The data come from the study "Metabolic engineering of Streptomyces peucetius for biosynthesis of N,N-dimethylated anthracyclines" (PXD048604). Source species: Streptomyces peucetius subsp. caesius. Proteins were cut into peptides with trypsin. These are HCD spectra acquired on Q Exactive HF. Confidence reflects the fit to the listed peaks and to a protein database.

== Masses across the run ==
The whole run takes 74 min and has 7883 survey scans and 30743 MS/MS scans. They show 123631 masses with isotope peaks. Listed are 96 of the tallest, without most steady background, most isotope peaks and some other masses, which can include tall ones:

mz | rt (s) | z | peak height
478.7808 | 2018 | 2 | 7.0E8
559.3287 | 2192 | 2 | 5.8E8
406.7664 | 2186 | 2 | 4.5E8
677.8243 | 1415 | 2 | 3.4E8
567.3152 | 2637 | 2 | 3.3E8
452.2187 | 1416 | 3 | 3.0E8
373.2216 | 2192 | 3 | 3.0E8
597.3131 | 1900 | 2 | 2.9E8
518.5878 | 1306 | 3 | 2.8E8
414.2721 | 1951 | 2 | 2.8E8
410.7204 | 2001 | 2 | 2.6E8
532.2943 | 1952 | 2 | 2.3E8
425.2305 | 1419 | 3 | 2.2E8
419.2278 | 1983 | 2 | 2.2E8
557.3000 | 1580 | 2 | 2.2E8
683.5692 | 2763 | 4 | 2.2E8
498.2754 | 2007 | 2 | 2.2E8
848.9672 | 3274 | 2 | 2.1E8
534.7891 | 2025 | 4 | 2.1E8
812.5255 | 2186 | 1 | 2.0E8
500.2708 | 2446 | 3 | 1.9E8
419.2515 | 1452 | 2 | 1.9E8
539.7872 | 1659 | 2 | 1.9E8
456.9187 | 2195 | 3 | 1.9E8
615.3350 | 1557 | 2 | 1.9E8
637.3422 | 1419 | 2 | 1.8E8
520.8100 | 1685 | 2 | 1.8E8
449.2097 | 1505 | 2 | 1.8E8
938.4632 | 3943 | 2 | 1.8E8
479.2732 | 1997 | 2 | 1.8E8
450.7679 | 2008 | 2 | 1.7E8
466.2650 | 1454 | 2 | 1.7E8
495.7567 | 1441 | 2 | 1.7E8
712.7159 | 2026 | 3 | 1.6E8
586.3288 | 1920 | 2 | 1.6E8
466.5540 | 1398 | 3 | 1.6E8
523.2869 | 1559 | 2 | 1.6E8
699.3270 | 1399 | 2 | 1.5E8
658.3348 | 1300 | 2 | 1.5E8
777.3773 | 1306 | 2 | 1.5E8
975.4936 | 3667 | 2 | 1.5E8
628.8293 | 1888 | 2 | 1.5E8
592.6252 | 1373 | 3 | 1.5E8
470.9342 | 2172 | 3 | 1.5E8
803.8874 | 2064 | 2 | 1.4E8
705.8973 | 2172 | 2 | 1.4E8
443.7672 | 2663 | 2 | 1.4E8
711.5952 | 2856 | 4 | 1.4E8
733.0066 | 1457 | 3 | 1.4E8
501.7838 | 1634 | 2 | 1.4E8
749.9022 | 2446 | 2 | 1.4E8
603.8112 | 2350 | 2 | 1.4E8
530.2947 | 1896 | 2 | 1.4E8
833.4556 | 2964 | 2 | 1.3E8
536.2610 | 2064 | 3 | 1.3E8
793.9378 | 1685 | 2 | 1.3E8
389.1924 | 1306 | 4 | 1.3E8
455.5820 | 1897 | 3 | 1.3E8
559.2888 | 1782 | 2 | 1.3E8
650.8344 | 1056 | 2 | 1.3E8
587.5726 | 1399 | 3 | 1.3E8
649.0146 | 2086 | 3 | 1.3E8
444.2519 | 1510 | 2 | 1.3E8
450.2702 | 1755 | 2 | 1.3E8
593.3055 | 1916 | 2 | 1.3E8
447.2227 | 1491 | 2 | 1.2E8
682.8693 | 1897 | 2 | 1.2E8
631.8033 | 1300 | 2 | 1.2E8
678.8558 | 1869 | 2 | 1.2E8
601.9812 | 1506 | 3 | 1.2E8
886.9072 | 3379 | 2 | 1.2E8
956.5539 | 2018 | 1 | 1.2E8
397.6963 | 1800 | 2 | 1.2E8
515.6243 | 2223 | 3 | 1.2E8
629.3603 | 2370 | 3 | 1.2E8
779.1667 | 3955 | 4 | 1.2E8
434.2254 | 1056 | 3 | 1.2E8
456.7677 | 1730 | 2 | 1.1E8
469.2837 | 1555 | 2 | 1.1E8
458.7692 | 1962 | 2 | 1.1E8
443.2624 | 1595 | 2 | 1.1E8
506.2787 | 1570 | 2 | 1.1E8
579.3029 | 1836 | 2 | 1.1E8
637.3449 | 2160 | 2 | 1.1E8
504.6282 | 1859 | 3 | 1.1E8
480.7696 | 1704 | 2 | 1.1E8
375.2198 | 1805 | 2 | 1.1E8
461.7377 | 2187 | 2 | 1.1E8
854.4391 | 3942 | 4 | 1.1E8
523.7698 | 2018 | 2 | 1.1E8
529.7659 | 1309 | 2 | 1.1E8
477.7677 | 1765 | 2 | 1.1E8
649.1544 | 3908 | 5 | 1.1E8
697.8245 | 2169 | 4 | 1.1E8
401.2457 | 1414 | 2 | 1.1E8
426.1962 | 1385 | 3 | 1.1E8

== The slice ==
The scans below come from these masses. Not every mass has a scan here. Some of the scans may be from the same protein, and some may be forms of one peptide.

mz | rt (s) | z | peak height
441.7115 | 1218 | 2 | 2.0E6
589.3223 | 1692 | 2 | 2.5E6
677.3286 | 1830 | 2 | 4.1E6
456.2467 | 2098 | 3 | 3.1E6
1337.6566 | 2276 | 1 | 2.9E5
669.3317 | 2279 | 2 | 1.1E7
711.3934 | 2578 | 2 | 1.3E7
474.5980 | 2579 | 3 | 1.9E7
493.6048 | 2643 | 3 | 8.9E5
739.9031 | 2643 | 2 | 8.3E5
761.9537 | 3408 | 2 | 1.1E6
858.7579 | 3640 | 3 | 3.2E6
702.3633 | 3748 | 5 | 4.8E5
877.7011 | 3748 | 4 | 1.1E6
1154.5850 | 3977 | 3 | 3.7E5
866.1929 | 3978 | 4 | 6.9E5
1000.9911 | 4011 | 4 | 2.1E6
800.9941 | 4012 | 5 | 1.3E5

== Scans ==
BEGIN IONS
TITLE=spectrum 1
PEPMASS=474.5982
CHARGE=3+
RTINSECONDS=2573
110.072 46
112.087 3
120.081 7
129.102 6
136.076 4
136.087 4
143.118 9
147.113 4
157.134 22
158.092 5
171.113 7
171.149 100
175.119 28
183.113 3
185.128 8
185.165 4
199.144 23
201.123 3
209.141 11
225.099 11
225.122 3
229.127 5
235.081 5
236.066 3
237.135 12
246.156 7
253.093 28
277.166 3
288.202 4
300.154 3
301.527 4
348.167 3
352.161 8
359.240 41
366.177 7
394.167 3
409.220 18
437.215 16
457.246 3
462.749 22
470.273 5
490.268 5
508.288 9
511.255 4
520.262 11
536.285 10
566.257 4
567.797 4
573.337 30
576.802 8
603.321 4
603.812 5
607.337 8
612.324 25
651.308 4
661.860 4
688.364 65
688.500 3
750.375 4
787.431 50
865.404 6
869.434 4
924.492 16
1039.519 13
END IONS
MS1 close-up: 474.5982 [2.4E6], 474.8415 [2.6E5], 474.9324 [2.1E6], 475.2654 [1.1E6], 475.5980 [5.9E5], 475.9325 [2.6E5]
Identified fragments:
y1	175.12
y2	246.16
y3	359.24
y5	573.34
y6	688.36
y7	787.43
y8	924.49
y8(2+)	462.75
y9	1039.52
y9(2+)	520.26
y10(2+)	576.80
y11(2+)	612.32
y12(2+)	661.86
b2	199.14
y1-17	158.09
y2-17	229.13
y4-17	457.25
y9-18(2+)	511.26
y10-18(2+)	567.80
y11-18(2+)	603.32
y11-17(2+)	603.81
a2	171.15
int. VA-28	143.12
int. AL-28	157.13
int. VA	171.11
int. AL	185.13
int. HV-28	209.14
int. DH-28	225.10
int. HV	237.14
int. DH	253.09
int. ALD	300.15
int. DHV	352.16
int. LDH	366.18
int. ALDH	437.22
imm(H)	110.07
imm(R-17)	112.09
Call: VVALDHVDVDIAR 99%
Source protein: ABC transporter ATP-binding protein (OGH68_14380, A0ABY6I6B7)

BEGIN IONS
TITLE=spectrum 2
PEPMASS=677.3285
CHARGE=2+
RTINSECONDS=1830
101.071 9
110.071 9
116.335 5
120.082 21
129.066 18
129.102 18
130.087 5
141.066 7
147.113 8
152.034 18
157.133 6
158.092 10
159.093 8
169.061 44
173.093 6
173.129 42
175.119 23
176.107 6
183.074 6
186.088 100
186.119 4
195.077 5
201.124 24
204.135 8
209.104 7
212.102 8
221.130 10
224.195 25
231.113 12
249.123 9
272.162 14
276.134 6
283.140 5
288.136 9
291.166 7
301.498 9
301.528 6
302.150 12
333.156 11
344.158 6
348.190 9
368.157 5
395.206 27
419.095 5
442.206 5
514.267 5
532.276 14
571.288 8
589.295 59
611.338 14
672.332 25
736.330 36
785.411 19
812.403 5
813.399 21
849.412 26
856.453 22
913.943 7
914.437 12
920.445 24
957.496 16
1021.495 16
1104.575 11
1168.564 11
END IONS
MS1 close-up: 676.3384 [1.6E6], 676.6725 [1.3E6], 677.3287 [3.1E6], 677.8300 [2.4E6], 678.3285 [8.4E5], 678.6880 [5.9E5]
Identified fragments:
y1	147.11
y2	204.14
y3	291.17
y4	348.19
y6	532.28
y7	589.30
y8	736.33
y9	849.41
y10	920.45
y11	1021.50
y12	1168.56
b2	186.09
b3	333.16
y1-18	129.10
y1-17	130.09
y6-18	514.27
y7-18	571.29
y8-64	672.33
y9-64	785.41
y10-64	856.45
y11-64	957.50
y12-64	1104.58
b2-17	169.06
a2	158.09
int. TA	173.09
int. FT-28	221.13
int. FT-18	231.11
int. FT	249.12
int. QF	276.13
imm(Q)	101.07
imm(F)	120.08
Call: GQFTAIM[+15.9949]GPSGSGK 99%
Source protein: ABC transporter ATP-binding protein (OGH68_14380, A0ABY6I6B7)

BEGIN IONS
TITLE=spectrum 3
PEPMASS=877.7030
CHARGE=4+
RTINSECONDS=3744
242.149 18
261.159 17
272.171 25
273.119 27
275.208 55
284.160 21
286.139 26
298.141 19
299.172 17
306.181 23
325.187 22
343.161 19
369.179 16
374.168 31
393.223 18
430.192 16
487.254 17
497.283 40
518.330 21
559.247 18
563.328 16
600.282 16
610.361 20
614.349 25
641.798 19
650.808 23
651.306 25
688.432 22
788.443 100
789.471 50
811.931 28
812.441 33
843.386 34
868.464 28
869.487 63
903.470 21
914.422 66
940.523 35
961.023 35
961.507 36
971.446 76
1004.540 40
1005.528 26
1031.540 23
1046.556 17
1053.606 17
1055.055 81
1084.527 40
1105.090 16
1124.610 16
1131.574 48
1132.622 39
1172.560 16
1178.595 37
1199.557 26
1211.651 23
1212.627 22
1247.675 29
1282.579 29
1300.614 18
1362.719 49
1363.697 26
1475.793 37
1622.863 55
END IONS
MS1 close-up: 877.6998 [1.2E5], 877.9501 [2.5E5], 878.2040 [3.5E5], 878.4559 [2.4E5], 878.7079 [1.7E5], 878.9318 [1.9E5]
Identified fragments:
y2	275.21
y4	518.33
y6	688.43
y7	789.47
y11	1247.68
y12	1362.72
y13	1475.79
y14	1622.86
y14(2+)	811.93
y17(2+)	961.02
y18(2+)	1004.54
y19(2+)	1055.06
y22(2+)	1212.63
b7	843.39
b8	914.42
b9	971.45
b10	1084.53
b11	1199.56
b11(2+)	600.28
b12	1300.61
b12(2+)	650.81
y19-17(2+)	1046.56
b3-18	284.16
b12-18	1282.58
b12-18(2+)	641.80
int. QI	242.15
int. IF	261.16
int. SGQ	273.12
int. GLD	286.14
int. GQI	299.17
int. TSGQ	374.17
b12(2+)+i	651.31
Call: STLMHC[+57.0215]LAGLDTVTSGQIFLDDTEITGLKDKK 99%
Source protein: ABC transporter ATP-binding protein (OGH68_14380, A0ABY6I6B7)

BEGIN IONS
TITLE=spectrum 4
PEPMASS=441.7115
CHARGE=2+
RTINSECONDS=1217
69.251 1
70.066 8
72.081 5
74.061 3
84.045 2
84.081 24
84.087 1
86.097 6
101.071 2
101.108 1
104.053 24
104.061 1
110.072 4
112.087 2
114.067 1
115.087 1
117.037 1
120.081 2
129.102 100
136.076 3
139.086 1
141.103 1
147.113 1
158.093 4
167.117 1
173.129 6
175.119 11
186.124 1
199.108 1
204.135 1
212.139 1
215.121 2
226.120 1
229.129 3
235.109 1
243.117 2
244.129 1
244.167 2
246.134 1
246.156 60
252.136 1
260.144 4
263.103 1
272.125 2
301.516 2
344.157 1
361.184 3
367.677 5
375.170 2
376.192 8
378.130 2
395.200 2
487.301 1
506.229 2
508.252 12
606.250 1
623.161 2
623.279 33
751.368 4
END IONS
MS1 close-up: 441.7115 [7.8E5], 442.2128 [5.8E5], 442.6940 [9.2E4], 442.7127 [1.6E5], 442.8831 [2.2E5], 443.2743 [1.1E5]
Identified fragments:
y1	175.12
y2	246.16
y3	361.18
y4	508.25
y5	623.28
y6	751.37
y6(2+)	376.19
b2	260.14
b3	375.17
y1-17	158.09
y2-17	229.13
y3-17	344.16
y5-17	606.25
y6-17(2+)	367.68
b2-17	243.12
int. DF-28	235.11
int. KD	244.13
int. DF	263.10
int. DFD	378.13
int. KDFD	506.23
imm(K-17)	84.08
imm(K)	101.11
imm(M)	104.05
imm(R-17)	112.09
imm(F)	120.08
Call: MKDFDAR 99%
Source protein: ABC transporter ATP-binding protein (OGH68_14380, A0ABY6I6B7)

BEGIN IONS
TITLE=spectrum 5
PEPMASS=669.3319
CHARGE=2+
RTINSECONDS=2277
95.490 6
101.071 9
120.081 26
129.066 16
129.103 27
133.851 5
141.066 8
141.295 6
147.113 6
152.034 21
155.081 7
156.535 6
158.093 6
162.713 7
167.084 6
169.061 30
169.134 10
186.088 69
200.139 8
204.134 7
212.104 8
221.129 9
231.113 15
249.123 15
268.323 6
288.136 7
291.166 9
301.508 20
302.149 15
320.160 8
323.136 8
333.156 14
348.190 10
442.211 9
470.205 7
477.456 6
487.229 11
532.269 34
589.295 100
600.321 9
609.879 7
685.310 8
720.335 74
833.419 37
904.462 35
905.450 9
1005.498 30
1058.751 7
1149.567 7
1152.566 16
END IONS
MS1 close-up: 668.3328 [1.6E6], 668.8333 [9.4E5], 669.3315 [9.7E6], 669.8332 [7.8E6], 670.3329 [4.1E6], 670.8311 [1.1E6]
Compared with scan 2, this peptide measures about 15.99 Da lighter. Recurring here: scan 2's b2, b3, y1, y2, y3, y4, y6 and y7. Moved by the same mass: scan 2's y8 to 720.34, y9 to 833.42, y10 to 904.46, y11 to 1005.50, y12 to 1152.57.
Identified fragments:
y1	147.11
y2	204.13
y3	291.17
y4	348.19
y6	532.27
y7	589.30
y8	720.34
y9	833.42
y10	904.46
y11	1005.50
y12	1152.57
b2	186.09
b3	333.16
y1-18	129.10
b2-17	169.06
b5-18	487.23
a2	158.09
int. GP	155.08
int. FT-28	221.13
int. FT-18	231.11
int. FT	249.12
int. FTA-18	302.15
int. FTA	320.16
imm(Q)	101.07
imm(F)	120.08
Call: GQFTAIMGPSGSGK 99%
Source protein: ABC transporter ATP-binding protein (OGH68_14380, A0ABY6I6B7)

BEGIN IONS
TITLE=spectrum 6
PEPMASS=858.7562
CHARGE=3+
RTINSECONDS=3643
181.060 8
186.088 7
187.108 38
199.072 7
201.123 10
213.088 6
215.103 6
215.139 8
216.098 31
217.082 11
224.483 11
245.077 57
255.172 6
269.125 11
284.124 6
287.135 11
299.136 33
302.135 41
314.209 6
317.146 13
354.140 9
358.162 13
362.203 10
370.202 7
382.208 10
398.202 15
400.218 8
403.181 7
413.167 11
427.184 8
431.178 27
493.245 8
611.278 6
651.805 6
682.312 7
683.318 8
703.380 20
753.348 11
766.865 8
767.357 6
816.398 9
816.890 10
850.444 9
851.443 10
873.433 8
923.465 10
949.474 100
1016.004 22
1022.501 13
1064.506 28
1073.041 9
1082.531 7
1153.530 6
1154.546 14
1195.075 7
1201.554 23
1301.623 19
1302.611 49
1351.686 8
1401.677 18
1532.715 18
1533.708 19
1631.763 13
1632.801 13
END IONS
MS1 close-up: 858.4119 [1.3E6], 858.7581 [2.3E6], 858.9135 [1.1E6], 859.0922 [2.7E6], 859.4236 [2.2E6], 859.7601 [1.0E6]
Identified fragments:
y5	611.28
y6	682.31
y7	753.35
y9	949.47
y10	1064.51
y11	1201.55
y12	1302.61
y12(2+)	651.81
y13	1401.68
y14	1532.72
y14(2+)	766.87
y15	1631.76
y15(2+)	816.40
y17(2+)	923.47
y19(2+)	1016.00
b2	187.11
b3	302.14
b4	431.18
b3-18	284.12
b4-18	413.17
a4	403.18
int. GQ	186.09
int. VT	201.12
int. DP	213.09
int. VD	215.10
int. TI	215.14
int. DE-28	217.08
int. DE	245.08
int. GQT-18	269.13
int. GQT	287.14
int. TIV	314.21
int. THD	354.14
int. DEL	358.16
int. LGQT	400.22
y14+i	1533.71
Call: SVDELGQTIVMVTHDPVAASYADR 99%
Source protein: ABC transporter ATP-binding protein (OGH68_14380, A0ABY6I6B7)

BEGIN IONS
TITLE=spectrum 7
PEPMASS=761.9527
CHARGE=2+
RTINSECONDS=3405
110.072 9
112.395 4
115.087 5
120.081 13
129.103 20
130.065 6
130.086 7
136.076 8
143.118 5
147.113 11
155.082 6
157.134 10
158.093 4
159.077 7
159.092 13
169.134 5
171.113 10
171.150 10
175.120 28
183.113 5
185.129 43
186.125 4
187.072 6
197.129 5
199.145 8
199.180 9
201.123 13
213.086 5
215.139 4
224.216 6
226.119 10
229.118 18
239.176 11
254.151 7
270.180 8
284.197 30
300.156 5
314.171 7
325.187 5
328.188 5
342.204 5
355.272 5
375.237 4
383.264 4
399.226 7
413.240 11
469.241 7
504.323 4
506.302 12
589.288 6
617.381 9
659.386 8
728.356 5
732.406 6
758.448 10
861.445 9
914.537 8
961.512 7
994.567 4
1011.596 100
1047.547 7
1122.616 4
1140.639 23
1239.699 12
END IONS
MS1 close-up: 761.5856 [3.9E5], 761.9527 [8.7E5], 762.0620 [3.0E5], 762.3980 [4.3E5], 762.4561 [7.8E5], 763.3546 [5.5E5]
Identified fragments:
y1	175.12
y3	375.24
y6	659.39
y7	758.45
y9	914.54
y10	1011.60
y10(2+)	506.30
y11	1140.64
y12	1239.70
b2	185.13
b3	284.20
b4	383.26
y1-17	158.09
y10-17	994.57
y11-18	1122.62
a2	157.13
a4	355.27
int. AV-28	143.12
int. PG	155.08
int. AV	171.11
int. VV-28	171.15
int. LS-18	183.11
int. VV	199.15
int. LS	201.12
int. VE	229.12
int. PGV	254.15
int. AVV	270.18
int. VVE	328.19
int. AVVE	399.23
Call: IAVVEPGVVNAVLSR 99%
Source protein: FAD-binding protein (OGH68_13270, A0ABY6I5T8)

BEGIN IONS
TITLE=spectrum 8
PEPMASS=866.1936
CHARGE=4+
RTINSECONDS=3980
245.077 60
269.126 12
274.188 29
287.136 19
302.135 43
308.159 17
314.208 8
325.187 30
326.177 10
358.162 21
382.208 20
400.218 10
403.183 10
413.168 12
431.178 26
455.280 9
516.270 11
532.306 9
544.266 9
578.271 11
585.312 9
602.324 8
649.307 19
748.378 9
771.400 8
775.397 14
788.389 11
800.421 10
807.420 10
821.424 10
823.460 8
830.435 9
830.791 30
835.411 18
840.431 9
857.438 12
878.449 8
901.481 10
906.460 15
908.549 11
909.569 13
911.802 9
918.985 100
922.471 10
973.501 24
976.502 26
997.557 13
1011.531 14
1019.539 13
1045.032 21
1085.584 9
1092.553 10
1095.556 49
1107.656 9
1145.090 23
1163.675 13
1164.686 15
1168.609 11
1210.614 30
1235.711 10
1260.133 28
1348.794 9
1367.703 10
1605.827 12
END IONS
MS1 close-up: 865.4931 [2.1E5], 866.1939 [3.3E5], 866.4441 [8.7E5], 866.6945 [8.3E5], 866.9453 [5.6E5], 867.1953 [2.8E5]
Against scan 6, this peptide measures about 887.50 Da heavier. Shared peaks include scan 6's b3 and b4. Shifted by that mass, divided by the ion's charge: that scan's y12(2+) to 1095.56 (y20(2+) here), y14(2+) to 1210.61 (y22(2+) here), y15(2+) to 1260.13 (y23(2+) here).
Identified fragments:
y17(2+)	918.99
y18(2+)	976.50
y19(2+)	1045.03
y20(2+)	1095.56
y21(2+)	1145.09
y22(2+)	1210.61
y23(2+)	1260.13
y23(3+)	840.43
y25(3+)	911.80
y27(3+)	973.50
y30(3+)	1092.55
b3	302.14
b4	431.18
b5	544.27
b4-18	413.17
a4	403.18
a5	516.27
int. GQT-18	269.13
int. GQT	287.14
int. TIV	314.21
int. DEL	358.16
int. LGQT	400.22
Call: SVDELGQTIVMVTHDPVAASYADRVLYLADGR 90%
Source protein: ABC transporter ATP-binding protein (OGH68_14380, A0ABY6I6B7)

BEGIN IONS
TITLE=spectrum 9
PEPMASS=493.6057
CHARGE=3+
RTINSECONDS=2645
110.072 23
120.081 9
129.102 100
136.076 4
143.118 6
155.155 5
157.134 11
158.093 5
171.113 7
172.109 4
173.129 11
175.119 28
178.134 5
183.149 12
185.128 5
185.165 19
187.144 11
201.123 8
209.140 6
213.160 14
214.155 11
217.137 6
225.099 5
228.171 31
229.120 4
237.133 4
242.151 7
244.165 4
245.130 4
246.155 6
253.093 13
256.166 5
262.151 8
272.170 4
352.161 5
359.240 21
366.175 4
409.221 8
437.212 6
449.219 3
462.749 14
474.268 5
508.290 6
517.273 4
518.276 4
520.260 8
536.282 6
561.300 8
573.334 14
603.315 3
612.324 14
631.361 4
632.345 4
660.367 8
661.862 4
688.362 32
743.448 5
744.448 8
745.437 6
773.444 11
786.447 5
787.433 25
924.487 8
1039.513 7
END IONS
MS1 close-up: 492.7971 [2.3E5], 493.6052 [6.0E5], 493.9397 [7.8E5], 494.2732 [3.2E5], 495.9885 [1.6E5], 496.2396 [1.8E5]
Relative to scan 1, this peptide measures about 57.02 Da heavier. The peaks in common include scan 1's y6, y7, y8, y8(2+), y9, y9(2+), y11(2+) and y12(2+). Moved by the same mass: scan 1's b2 to 256.17.
Identified fragments:
y1	175.12
y2	246.16
y3	359.24
y4	474.27
y5	573.33
y6	688.36
y7	787.43
y8	924.49
y8(2+)	462.75
y9	1039.51
y9(2+)	520.26
y11(2+)	612.32
y12(2+)	661.86
b2	256.17
y1-17	158.09
y4-17(2+)	229.12
y11-18(2+)	603.32
a1	129.10
a2	228.17
int. VA-28	143.12
int. AL-28	157.13
int. VA	171.11
int. AL	185.13
int. HV-28	209.14
int. DH-28	225.10
int. HV	237.13
int. DH	253.09
int. DHV	352.16
int. LDH	366.18
int. ALDH	437.21
imm(H)	110.07
Call: [+57.0215]-VVALDHVDVDIAR 85%
Source protein: ABC transporter ATP-binding protein (OGH68_14380, A0ABY6I6B7)

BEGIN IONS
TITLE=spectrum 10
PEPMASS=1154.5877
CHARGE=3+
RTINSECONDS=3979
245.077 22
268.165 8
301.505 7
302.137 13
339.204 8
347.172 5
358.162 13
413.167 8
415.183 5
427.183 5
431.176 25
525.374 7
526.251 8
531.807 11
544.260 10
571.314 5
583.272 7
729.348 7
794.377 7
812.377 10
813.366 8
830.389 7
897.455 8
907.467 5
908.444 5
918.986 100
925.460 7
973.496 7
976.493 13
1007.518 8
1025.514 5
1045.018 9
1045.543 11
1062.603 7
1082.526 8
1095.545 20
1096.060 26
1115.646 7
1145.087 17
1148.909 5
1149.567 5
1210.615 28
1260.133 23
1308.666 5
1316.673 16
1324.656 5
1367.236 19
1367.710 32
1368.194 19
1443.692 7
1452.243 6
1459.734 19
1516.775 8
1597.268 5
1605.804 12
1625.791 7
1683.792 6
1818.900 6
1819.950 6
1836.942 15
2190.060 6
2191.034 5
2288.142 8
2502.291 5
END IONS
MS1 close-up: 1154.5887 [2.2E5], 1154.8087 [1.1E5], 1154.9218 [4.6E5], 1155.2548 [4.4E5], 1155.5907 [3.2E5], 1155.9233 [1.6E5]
The same neutral mass as scan 8, in a different charge state and at about the same time. Shared peaks include that scan's b5, y17(2+), y18(2+), y19(2+), y20(2+), y21(2+), y22(2+) and y23(2+).
Identified fragments:
y3	347.17
y9	1062.60
y9(2+)	531.81
y17	1836.94
y17(2+)	918.99
y18(2+)	976.49
y19(2+)	1045.02
y20	2190.06
y20(2+)	1095.55
y21(2+)	1145.09
y22(2+)	1210.62
y23(2+)	1260.13
y24(2+)	1316.67
y27(2+)	1459.73
b3	302.14
b4	431.18
b5	544.26
b7	729.35
b8	830.39
b15	1625.79
y17-17	1819.95
y23-17	2502.29
b4-18	413.17
b5-18	526.25
b6-18	583.27
b8-18	812.38
b8-17	813.37
b9-18	925.46
b10-17	1025.51
b19-18(2+)	973.50
parent-17(3+)	1148.91
int. DE	245.08
int. PVA	268.17
int. PVAA	339.20
int. DEL	358.16
int. DELG	415.18
Call: SVDELGQTIVMVTHDPVAASYADRVLYLADGR 90%
Source protein: ABC transporter ATP-binding protein (OGH68_14380, A0ABY6I6B7)

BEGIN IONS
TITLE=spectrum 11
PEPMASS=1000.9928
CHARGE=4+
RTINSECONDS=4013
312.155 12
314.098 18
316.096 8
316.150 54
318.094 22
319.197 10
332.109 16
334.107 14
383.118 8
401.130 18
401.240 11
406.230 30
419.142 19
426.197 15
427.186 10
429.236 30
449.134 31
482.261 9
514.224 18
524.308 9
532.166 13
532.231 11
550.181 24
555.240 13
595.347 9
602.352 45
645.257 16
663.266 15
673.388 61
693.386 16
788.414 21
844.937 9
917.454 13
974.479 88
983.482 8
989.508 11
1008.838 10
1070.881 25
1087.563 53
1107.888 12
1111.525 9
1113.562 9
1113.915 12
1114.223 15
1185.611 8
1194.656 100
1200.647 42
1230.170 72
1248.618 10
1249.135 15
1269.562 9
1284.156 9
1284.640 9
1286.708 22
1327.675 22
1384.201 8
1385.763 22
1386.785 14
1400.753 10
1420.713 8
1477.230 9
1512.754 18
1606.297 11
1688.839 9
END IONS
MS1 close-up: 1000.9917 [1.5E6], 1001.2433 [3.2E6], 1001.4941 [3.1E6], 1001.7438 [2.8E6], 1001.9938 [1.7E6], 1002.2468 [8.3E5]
Identified fragments:
y3	319.20
y4	406.23
y6	602.35
y7	673.39
y8	788.41
y9	917.45
y10	974.48
y11	1087.56
y12	1200.65
y14	1385.76
y14(2+)	693.39
y17(2+)	844.94
y24(2+)	1284.16
y25(2+)	1327.68
y26(2+)	1384.20
y28(2+)	1477.23
y29(2+)	1512.75
y29(3+)	1008.84
y31(3+)	1070.88
y32(3+)	1113.56
b3	334.11
b4	449.13
b5	550.18
b6	663.27
b3-18	316.10
b5-18	532.17
b6-18	645.26
int. DDT-18	314.10
int. SDD	318.09
int. DDT	332.11
int. SDDT	419.14
Call: MSDDTLQSVADAISAFKQQFETSDGKLLGEDAPVSTAK 99%

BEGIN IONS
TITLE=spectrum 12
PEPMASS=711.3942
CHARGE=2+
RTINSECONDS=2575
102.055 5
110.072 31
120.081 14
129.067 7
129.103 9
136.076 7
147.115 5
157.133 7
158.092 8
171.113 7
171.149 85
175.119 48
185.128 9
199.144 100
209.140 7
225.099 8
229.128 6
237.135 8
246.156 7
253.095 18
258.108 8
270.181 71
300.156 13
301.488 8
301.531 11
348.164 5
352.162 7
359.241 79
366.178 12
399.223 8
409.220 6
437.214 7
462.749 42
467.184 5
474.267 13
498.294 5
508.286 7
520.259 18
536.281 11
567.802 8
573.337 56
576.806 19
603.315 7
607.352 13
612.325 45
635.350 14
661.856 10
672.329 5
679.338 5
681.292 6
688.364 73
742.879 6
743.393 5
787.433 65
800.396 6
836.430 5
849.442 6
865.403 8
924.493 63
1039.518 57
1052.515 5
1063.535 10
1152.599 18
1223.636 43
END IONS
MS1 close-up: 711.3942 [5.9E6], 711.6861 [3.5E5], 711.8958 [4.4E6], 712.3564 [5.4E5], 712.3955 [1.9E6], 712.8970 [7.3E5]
The same neutral mass as scan 1, in a different charge state and at about the same time. Shared peaks include scan 1's y7, y8, y8(2+), y9, y9(2+), y10(2+), y11(2+) and y12(2+).
Identified fragments:
y1	175.12
y2	246.16
y3	359.24
y4	474.27
y5	573.34
y6	688.36
y7	787.43
y8	924.49
y8(2+)	462.75
y9	1039.52
y9(2+)	520.26
y10	1152.60
y10(2+)	576.81
y11	1223.64
y11(2+)	612.33
y12(2+)	661.86
b2	199.14
b3	270.18
b5	498.29
b6	635.35
b8	849.44
b10	1063.54
y1-17	158.09
y2-17	229.13
y10-18(2+)	567.80
y11-18(2+)	603.32
a2	171.15
int. AL-28	157.13
int. VA	171.11
int. AL	185.13
int. HV-28	209.14
int. DH-28	225.10
int. HV	237.14
int. DH	253.10
int. ALD	300.16
int. DHV	352.16
int. LDH	366.18
int. VALD	399.22
int. ALDH	437.21
imm(H)	110.07
Call: VVALDHVDVDIAR 99%
Source protein: ABC transporter ATP-binding protein (OGH68_14380, A0ABY6I6B7)

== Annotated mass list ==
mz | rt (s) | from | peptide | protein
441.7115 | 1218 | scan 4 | MKDFDAR | ABC transporter ATP-binding protein (A0ABY6I6B7)
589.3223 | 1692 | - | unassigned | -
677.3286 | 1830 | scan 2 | GQFTAIM[+15.9949]GPSGSGK | ABC transporter ATP-binding protein (A0ABY6I6B7)
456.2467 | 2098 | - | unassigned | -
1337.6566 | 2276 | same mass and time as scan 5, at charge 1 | GQFTAIMGPSGSGK | ABC transporter ATP-binding protein (A0ABY6I6B7)
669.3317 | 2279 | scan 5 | GQFTAIMGPSGSGK | ABC transporter ATP-binding protein (A0ABY6I6B7)
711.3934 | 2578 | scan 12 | VVALDHVDVDIAR | ABC transporter ATP-binding protein (A0ABY6I6B7)
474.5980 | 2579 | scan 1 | VVALDHVDVDIAR | ABC transporter ATP-binding protein (A0ABY6I6B7)
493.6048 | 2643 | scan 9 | [+57.0215]-VVALDHVDVDIAR | ABC transporter ATP-binding protein (A0ABY6I6B7)
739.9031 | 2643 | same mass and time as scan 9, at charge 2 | [+57.0215]-VVALDHVDVDIAR | ABC transporter ATP-binding protein (A0ABY6I6B7)
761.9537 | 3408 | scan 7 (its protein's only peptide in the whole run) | IAVVEPGVVNAVLSR | FAD-binding protein (A0ABY6I5T8) (rests on one peptide)
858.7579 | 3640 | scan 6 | SVDELGQTIVMVTHDPVAASYADR | ABC transporter ATP-binding protein (A0ABY6I6B7)
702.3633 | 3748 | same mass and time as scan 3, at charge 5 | STLMHC[+57.0215]LAGLDTVTSGQIFLDDTEITGLKDKK | ABC transporter ATP-binding protein (A0ABY6I6B7)
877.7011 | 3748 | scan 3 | STLMHC[+57.0215]LAGLDTVTSGQIFLDDTEITGLKDKK | ABC transporter ATP-binding protein (A0ABY6I6B7)
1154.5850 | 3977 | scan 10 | SVDELGQTIVMVTHDPVAASYADRVLYLADGR | ABC transporter ATP-binding protein (A0ABY6I6B7)
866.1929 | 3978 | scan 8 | SVDELGQTIVMVTHDPVAASYADRVLYLADGR | ABC transporter ATP-binding protein (A0ABY6I6B7)
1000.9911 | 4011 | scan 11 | MSDDTLQSVADAISAFKQQFETSDGKLLGEDAPVSTAK | -
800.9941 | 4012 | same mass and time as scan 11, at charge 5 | MSDDTLQSVADAISAFKQQFETSDGKLLGEDAPVSTAK | -

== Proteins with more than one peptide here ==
- Scans 1, 2, 3, 4, 5, 6, 8, 9, 10 and 12: 6 peptides of ABC transporter ATP-binding protein (OGH68_14380, A0ABY6I6B7). These scans cover residues 37-95, 204-235 and 252-258 of its 262 residues.